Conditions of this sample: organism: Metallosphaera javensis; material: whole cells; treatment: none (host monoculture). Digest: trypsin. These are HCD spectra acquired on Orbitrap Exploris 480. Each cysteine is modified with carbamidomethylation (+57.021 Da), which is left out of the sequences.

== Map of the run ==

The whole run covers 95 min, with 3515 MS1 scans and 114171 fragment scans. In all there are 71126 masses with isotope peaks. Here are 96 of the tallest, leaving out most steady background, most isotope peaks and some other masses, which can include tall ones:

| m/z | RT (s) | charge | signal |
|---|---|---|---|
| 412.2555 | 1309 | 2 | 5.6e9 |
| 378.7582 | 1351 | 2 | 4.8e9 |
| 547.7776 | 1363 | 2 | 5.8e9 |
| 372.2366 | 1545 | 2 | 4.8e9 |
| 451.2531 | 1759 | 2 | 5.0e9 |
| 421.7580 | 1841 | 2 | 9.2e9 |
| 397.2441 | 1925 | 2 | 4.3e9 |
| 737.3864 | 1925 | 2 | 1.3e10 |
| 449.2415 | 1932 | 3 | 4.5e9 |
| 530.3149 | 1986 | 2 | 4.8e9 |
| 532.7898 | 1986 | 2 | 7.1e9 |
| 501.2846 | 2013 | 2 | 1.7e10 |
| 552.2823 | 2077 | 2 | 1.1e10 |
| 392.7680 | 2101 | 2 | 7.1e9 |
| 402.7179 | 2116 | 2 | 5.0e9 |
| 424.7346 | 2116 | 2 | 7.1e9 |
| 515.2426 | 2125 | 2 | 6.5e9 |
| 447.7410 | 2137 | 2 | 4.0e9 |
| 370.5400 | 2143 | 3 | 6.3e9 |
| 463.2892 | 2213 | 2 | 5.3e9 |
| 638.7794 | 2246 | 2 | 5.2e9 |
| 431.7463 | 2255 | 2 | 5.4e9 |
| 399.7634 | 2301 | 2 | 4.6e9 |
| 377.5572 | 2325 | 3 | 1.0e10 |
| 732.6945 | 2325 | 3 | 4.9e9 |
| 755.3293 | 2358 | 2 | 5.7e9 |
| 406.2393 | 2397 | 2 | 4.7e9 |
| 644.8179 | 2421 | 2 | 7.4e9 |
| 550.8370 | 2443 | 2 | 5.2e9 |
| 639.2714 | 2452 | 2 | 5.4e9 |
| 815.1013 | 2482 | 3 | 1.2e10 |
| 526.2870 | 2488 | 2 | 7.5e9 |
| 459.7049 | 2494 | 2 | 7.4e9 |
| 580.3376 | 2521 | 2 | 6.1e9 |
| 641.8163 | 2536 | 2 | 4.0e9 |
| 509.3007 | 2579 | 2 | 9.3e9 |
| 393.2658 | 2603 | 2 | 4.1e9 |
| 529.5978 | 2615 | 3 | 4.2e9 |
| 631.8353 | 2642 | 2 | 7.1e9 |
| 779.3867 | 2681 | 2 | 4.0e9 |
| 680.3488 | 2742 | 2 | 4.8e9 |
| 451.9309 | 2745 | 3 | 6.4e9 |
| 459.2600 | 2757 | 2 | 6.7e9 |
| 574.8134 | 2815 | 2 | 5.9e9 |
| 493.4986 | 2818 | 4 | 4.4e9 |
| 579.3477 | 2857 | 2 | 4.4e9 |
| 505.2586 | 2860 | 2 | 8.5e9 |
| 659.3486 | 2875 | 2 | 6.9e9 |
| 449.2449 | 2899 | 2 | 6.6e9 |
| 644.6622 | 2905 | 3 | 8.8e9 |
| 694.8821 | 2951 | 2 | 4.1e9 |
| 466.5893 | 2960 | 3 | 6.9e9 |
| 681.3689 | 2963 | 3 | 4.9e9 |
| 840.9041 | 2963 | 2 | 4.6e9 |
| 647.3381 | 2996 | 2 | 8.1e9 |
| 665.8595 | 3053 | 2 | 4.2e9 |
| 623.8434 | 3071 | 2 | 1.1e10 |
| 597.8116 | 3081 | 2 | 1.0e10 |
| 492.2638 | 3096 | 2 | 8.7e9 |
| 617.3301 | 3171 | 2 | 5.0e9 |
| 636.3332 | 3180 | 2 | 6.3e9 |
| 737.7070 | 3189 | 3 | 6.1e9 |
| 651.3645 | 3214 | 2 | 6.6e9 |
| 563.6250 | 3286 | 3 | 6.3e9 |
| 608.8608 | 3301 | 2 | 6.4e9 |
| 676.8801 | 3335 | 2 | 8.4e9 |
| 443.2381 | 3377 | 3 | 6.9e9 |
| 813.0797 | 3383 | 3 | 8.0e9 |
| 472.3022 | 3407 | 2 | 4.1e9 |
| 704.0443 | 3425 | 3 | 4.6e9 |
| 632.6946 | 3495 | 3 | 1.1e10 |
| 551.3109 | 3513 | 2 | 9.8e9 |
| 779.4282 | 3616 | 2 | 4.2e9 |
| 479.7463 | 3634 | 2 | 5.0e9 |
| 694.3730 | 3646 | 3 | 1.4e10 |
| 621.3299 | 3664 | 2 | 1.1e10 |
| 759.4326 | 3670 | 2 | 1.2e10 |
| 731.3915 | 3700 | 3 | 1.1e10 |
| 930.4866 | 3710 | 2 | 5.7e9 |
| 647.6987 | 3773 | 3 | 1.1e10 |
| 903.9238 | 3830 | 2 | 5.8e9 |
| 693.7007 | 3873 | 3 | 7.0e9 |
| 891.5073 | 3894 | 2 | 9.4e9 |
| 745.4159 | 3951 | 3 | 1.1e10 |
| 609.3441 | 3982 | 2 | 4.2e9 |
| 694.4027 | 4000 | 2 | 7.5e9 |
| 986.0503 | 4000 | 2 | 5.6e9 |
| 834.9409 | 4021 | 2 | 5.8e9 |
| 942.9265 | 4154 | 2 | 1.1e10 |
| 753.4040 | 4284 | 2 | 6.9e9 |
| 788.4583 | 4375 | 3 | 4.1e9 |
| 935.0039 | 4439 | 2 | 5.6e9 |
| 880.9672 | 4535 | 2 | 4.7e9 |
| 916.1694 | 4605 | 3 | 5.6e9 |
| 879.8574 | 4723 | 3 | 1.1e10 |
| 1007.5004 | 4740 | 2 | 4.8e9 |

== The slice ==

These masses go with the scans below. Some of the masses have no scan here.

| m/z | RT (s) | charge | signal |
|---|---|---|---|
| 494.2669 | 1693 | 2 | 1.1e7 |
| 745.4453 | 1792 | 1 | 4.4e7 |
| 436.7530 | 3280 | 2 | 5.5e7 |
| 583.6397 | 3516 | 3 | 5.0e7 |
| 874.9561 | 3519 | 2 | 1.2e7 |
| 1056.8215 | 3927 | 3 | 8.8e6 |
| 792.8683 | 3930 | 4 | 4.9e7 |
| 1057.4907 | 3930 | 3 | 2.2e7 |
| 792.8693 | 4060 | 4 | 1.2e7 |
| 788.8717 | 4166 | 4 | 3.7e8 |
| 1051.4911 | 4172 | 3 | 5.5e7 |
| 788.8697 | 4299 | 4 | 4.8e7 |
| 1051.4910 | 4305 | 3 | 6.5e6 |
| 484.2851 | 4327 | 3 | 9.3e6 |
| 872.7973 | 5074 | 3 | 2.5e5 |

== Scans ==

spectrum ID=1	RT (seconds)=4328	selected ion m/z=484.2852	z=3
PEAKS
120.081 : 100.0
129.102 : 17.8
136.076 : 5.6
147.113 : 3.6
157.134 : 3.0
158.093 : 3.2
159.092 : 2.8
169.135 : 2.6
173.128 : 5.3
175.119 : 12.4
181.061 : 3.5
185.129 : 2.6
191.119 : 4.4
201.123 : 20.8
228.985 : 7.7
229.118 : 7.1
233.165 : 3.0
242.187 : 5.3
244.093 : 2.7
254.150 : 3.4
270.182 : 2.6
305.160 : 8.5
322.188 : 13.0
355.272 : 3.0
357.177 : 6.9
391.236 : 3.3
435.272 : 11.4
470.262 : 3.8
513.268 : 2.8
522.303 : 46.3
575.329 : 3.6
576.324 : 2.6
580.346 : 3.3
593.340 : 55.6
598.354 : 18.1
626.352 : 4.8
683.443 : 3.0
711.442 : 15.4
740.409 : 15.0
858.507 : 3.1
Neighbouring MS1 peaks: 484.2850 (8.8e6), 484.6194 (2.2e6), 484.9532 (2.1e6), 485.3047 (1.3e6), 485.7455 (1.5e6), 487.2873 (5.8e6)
ID: LKLAGDLFASLFR
Probability: 0.98
Close rivals: none found
Labelled peaks:
120.081,immonium F
157.134,LA-CO internal
158.093,y1-NH3
169.135,b3-H2O 2+
173.128,SL-CO internal
175.119,y1
185.129,LA internal
201.123,SL internal
229.118,DL internal
233.165,b5-H2O 2+
242.187,b2
244.093,AGD internal
305.160,y2-NH3
322.188,y2
355.272,b3
357.177,LAGD internal
435.272,y3
522.303,y4
575.329,y5-H2O
580.346,b6-H2O
593.340,y5
598.354,b6
683.443,a7
711.442,b7
740.409,y6
858.507,b8

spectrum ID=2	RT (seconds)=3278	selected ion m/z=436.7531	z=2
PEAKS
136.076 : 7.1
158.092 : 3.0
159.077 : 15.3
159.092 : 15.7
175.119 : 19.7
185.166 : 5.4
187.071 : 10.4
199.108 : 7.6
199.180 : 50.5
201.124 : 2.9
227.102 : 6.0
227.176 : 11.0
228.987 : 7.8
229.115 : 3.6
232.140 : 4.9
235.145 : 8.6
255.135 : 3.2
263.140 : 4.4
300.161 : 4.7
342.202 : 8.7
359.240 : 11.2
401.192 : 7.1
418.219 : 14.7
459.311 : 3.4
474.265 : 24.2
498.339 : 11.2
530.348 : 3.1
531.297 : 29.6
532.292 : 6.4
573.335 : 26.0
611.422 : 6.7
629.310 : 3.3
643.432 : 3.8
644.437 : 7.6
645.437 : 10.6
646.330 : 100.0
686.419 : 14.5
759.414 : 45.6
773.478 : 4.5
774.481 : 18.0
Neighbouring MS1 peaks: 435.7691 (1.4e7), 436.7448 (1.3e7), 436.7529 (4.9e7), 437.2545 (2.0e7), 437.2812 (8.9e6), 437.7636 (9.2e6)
ID: ILDLWGR
Probability: 0.99
Close rivals: none found
Labelled peaks:
158.092,y1-NH3
159.092,immonium W
175.119,y1
199.180,a2
227.176,b2
232.140,y2
342.202,b3
401.192,y3-NH3
418.219,y3
629.310,y5-NH3
646.330,y5
759.414,y6

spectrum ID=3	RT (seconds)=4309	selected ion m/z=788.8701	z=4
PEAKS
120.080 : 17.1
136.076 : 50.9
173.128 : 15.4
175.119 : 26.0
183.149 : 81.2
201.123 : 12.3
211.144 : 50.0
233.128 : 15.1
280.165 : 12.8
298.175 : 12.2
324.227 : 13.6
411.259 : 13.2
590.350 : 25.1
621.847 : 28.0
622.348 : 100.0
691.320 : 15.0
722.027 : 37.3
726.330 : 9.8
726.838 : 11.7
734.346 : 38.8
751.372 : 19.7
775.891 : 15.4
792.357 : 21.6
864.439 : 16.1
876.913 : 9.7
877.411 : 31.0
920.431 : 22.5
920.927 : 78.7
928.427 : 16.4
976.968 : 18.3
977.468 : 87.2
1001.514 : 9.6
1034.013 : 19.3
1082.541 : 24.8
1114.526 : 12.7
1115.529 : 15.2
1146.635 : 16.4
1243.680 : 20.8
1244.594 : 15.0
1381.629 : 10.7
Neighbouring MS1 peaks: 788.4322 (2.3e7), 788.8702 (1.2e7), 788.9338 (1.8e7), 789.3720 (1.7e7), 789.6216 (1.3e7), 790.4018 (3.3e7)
ID: DGMPYPLHGEAFTGEPAYFAHIYEAVNR
Probability: 0.60
Close rivals: none found
Labelled peaks:
120.080,immonium F
136.076,immonium Y
175.119,y1
734.346,y6-NH3
751.372,y6
775.891,y13 2+
1001.514,y8

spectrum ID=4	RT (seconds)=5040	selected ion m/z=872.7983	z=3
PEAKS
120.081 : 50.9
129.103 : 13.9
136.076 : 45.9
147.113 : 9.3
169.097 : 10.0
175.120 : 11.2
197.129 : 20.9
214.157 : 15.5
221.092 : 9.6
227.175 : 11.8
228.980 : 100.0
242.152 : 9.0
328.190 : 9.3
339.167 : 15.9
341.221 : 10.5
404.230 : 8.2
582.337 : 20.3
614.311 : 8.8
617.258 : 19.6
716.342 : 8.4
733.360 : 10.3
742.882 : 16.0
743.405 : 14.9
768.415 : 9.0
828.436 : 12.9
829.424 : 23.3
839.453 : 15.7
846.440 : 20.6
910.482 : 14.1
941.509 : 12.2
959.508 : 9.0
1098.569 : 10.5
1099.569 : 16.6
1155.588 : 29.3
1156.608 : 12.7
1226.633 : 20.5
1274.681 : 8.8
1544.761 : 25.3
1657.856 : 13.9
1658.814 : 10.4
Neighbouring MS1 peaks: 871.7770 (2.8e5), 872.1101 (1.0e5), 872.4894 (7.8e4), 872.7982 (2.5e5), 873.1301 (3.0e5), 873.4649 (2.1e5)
ID: not identified

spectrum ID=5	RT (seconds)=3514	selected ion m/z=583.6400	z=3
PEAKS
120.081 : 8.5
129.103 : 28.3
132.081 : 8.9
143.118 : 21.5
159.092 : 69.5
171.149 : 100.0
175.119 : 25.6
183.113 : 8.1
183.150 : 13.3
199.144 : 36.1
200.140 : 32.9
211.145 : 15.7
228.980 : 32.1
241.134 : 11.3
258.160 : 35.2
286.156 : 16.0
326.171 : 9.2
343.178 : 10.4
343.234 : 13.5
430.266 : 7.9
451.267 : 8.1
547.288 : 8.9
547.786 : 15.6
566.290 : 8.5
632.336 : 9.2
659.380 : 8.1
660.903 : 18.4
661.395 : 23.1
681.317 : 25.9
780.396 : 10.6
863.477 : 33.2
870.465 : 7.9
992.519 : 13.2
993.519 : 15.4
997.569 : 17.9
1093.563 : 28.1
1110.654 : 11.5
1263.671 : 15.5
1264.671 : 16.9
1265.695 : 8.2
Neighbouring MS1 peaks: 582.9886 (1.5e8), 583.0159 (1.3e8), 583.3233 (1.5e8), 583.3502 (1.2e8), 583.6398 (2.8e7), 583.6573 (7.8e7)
ID: NIIKLEEEVDDLYR
Probability: 0.90
Close rivals: none found
Labelled peaks:
175.119,y1
200.140,a2
451.267,y3
566.290,y4
681.317,y5
780.396,y6

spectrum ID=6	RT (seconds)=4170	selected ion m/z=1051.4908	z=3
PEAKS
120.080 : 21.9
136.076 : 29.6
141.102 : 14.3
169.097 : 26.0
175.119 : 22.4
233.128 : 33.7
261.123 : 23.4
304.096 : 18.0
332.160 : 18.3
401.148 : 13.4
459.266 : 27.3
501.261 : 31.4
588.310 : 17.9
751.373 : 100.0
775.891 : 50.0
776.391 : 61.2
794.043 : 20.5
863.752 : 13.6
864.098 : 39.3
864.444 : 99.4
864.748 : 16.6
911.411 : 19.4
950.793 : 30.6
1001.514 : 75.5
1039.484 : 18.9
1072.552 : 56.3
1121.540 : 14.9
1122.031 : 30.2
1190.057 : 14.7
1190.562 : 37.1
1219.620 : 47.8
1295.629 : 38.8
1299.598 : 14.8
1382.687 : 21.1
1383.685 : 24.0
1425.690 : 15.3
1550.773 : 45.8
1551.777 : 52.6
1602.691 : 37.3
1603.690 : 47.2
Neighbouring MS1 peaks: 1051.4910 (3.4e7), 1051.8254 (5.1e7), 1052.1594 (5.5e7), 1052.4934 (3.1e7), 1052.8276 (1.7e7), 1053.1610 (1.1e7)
ID: DGMPYPLHGEAFTGEPAYFAHIYEAVNR
Probability: 0.99
Close rivals: none found
Labelled peaks:
120.080,immonium F
136.076,immonium Y
141.102,PA-CO internal
169.097,PA internal
175.119,y1
233.128,PY-CO internal
261.123,PY internal
304.096,b3
332.160,PAY internal
401.148,b4
459.266,y4
501.261,y8 2+
588.310,y5
751.373,y6
775.891,y13 2+
776.391,y13 2+ isotope
911.411,b8
1001.514,y8
1072.552,y9
1121.540,y20 2+
1190.057,y21 2+
1190.562,y21 2+ isotope
1219.620,y10
1382.687,y11
1383.685,y11 isotope
1550.773,y13
1551.777,y13 isotope
1602.691,b15
1603.690,b15 isotope

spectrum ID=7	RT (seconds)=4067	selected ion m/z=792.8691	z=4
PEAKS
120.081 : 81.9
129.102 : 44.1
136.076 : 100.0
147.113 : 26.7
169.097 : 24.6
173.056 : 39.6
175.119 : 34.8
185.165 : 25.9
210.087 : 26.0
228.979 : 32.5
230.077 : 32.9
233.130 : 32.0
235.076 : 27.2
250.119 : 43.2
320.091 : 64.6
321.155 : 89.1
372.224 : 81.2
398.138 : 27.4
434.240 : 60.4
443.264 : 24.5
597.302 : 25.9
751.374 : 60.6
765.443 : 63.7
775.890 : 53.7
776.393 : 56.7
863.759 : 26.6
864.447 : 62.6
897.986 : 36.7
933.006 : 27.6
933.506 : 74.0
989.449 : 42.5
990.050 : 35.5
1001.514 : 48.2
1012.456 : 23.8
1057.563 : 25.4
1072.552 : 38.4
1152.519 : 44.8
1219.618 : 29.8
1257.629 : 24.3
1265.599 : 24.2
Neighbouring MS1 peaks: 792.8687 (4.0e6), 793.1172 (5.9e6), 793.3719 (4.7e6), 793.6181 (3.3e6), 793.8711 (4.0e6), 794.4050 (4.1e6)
Against scan 6, this peptide measures about 16.00 Da heavier. Shared peaks include that scan's y1, y6, y8, y9, y10 and y13 2+. Shifted by that mass: scan 6's b3 to 320.091.
ID: DGM(+15.99)PYPLHGEAFTGEPAYFAHIYEAVNR
Probability: 0.90
Close rivals: none found
Labelled peaks:
120.081,immonium F
136.076,immonium Y
173.056,b2
175.119,y1
320.091,b3
751.374,y6
775.890,y13 2+
776.393,y13 2+ isotope
863.759,y23 3+
864.447,y7
1001.514,y8
1072.552,y9
1219.618,y10

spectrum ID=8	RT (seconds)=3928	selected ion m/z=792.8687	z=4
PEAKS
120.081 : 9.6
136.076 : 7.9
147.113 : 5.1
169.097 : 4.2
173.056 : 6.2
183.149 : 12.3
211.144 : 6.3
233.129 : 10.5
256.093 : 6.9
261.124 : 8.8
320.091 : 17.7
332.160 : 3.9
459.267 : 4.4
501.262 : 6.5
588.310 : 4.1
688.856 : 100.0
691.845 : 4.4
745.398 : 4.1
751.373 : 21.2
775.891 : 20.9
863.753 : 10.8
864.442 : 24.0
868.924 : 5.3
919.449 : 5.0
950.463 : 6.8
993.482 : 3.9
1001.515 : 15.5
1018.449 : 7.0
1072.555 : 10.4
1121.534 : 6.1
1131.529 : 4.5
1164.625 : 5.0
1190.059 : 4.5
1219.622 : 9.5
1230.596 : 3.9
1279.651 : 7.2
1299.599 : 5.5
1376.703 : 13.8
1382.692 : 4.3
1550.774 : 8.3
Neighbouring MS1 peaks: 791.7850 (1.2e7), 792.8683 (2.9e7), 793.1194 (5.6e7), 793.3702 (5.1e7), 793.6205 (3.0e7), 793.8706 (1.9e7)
The same precursor as scan 7, but 2 min earlier. The peaks in common include scan 7's b2, b3, y6, y8, y9, y10, y13 2+ and y23 3+.
ID: DGM(+15.99)PYPLHGEAFTGEPAYFAHIYEAVNR
Probability: 0.99
Close rivals: none found
Labelled peaks:
120.081,immonium F
136.076,immonium Y
169.097,PA internal
173.056,b2
183.149,PL-CO internal
211.144,PL internal
233.129,PY-CO internal
256.093,b3-CH4SO
261.124,PY internal
320.091,b3
332.160,PAY internal
459.267,y4
501.262,y8 2+
588.310,y5
691.845,y11 2+
751.373,y6
775.891,y13 2+
863.753,y23 3+
868.924,y15 2+
919.449,y16 2+
950.463,y25 3+
1001.515,y8
1072.555,y9
1121.534,y20 2+
1190.059,y21 2+
1219.622,y10
1382.692,y11
1550.774,y13

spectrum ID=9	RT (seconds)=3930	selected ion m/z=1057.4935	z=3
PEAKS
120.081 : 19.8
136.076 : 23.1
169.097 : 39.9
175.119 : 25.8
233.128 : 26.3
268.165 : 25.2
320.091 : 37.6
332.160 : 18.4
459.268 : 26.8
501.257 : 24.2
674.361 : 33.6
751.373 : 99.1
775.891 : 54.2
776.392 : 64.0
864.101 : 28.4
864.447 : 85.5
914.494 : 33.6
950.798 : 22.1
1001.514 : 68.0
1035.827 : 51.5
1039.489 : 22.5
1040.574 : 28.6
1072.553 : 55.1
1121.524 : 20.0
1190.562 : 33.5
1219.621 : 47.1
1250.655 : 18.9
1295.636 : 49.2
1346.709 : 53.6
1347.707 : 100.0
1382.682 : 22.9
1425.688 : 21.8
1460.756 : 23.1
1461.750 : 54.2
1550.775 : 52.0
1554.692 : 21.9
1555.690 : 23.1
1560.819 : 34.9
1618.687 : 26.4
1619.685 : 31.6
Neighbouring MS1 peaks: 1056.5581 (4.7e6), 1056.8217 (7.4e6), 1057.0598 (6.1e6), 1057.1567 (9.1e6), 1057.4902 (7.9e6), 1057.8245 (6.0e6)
ID: DGM(+15.99)PYPLHGEAFTGEPAYFAHIYEAVNR as its M+2 isotope
Probability: 0.90
Close rivals: none found
Labelled peaks:
120.081,immonium F
136.076,immonium Y
169.097,PA internal
175.119,y1
320.091,b3
332.160,PAY internal
459.268,y4
501.257,y8 2+
751.373,y6
775.891,y13 2+
776.392,y13 2+ isotope
1001.514,y8
1072.553,y9
1121.524,y20 2+
1219.621,y10
1382.682,y11
1550.775,y13
1554.692,b15-CH4SO
1555.690,b15-CH4SO isotope
1618.687,b15
1619.685,b15 isotope

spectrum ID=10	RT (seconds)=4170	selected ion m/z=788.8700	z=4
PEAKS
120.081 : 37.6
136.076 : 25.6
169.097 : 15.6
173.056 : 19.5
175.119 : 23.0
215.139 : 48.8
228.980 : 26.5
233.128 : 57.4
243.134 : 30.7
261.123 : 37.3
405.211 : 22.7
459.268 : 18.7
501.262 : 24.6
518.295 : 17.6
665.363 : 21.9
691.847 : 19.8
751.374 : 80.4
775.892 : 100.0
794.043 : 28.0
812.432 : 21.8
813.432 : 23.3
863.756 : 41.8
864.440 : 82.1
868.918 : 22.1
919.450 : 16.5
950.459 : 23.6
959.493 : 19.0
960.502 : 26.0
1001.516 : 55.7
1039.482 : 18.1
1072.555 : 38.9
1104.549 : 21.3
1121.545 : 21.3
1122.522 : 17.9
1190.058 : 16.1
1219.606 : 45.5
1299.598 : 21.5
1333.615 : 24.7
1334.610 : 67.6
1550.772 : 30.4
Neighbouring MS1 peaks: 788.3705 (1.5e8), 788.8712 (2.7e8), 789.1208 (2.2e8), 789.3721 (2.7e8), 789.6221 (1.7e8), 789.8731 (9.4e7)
Same neutral mass as scan 6, in a different charge state and at about the same time. The peaks in common include that scan's y4, y6, y8, y8 2+, y9, y13, y13 2+ and y21 2+.
ID: DGMPYPLHGEAFTGEPAYFAHIYEAVNR
Probability: 0.99
Close rivals: none found
Labelled peaks:
120.081,immonium F
136.076,immonium Y
169.097,PA internal
173.056,b2
175.119,y1
233.128,PY-CO internal
261.123,PY internal
459.268,y4
501.262,y8 2+
691.847,y11 2+
751.374,y6
775.892,y13 2+
863.756,y23 3+
868.918,y15 2+
919.450,y16 2+
950.459,y25 3+
1001.516,y8
1072.555,y9
1190.058,y21 2+
1550.772,y13

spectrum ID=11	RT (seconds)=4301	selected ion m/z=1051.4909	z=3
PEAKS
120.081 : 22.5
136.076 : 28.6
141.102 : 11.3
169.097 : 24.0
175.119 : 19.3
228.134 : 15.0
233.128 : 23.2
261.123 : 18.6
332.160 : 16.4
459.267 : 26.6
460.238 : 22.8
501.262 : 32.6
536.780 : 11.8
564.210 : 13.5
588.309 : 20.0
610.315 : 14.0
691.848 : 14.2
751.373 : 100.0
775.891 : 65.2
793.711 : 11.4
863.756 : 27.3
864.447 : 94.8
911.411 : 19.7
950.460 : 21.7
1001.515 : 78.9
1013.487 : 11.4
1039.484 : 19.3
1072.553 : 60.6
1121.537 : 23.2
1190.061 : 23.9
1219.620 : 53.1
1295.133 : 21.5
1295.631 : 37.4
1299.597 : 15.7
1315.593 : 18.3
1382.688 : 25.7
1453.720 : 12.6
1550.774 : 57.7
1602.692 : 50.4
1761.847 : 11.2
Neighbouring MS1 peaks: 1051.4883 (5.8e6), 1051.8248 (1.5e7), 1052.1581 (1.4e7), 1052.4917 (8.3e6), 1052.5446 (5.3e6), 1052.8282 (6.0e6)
The same neutral mass as scan 10, at another charge, but 2 min later. Shared peaks include scan 10's y8, y8 2+, y9, y11 2+, y13, y13 2+, y21 2+ and y25 3+.
ID: DGMPYPLHGEAFTGEPAYFAHIYEAVNR
Probability: 0.99
Close rivals: none found
Labelled peaks:
120.081,immonium F
136.076,immonium Y
141.102,PA-CO internal
169.097,PA internal
175.119,y1
233.128,PY-CO internal
261.123,PY internal
332.160,PAY internal
459.267,y4
501.262,y8 2+
536.780,y9 2+
564.210,b5
588.309,y5
610.315,y10 2+
691.848,y11 2+
751.373,y6
775.891,y13 2+
911.411,b8
950.460,y25 3+
1001.515,y8
1072.553,y9
1121.537,y20 2+
1190.061,y21 2+
1219.620,y10
1295.133,y23 2+
1295.631,y23 2+ isotope
1382.688,y11
1453.720,y12
1550.774,y13
1602.692,b15

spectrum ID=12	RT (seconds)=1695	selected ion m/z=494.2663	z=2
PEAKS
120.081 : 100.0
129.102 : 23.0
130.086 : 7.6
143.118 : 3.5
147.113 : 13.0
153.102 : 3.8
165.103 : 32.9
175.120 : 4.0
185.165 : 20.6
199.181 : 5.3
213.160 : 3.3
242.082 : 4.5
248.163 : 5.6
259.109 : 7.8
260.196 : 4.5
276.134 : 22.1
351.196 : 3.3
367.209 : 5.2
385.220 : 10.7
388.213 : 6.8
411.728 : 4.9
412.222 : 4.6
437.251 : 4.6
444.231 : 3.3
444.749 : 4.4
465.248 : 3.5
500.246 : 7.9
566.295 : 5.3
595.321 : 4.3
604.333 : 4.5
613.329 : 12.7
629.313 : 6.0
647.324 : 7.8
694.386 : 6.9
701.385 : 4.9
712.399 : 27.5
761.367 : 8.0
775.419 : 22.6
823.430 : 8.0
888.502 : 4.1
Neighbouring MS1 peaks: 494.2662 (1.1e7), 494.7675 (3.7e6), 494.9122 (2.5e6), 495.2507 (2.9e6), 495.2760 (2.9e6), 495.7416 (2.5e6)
ID: FQVLDHTK
Probability: 0.99
Close rivals: none found
Labelled peaks:
120.081,immonium F
129.102,y1-H2O
130.086,y1-NH3
147.113,y1
185.165,VL-CO internal
213.160,VL internal
248.163,y2
259.109,b2-NH3
276.134,b2
367.209,y3-H2O
385.220,y3
411.728,y7-H2O 2+
412.222,y7-NH3 2+
465.248,VLDH internal
500.246,y4
595.321,y5-H2O
613.329,y5
694.386,y6-H2O
712.399,y6
823.430,y7-NH3

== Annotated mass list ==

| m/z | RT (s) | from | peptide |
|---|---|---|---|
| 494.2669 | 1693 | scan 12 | FQVLDHTK |
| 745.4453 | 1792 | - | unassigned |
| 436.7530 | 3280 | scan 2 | ILDLWGR |
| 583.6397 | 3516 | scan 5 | NIIKLEEEVDDLYR |
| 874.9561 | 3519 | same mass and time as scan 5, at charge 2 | NIIKLEEEVDDLYR |
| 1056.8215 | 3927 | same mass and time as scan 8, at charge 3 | DGM(+15.99)PYPLHGEAFTGEPAYFAHIYEAVNR |
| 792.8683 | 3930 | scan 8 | DGM(+15.99)PYPLHGEAFTGEPAYFAHIYEAVNR |
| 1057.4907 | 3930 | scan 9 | DGM(+15.99)PYPLHGEAFTGEPAYFAHIYEAVNR as its M+2 isotope |
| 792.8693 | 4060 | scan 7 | DGM(+15.99)PYPLHGEAFTGEPAYFAHIYEAVNR |
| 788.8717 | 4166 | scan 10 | DGMPYPLHGEAFTGEPAYFAHIYEAVNR |
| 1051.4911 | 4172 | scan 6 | DGMPYPLHGEAFTGEPAYFAHIYEAVNR |
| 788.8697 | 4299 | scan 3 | DGMPYPLHGEAFTGEPAYFAHIYEAVNR (uncertain) |
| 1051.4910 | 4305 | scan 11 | DGMPYPLHGEAFTGEPAYFAHIYEAVNR |
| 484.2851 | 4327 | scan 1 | LKLAGDLFASLFR |
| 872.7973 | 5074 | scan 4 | unassigned |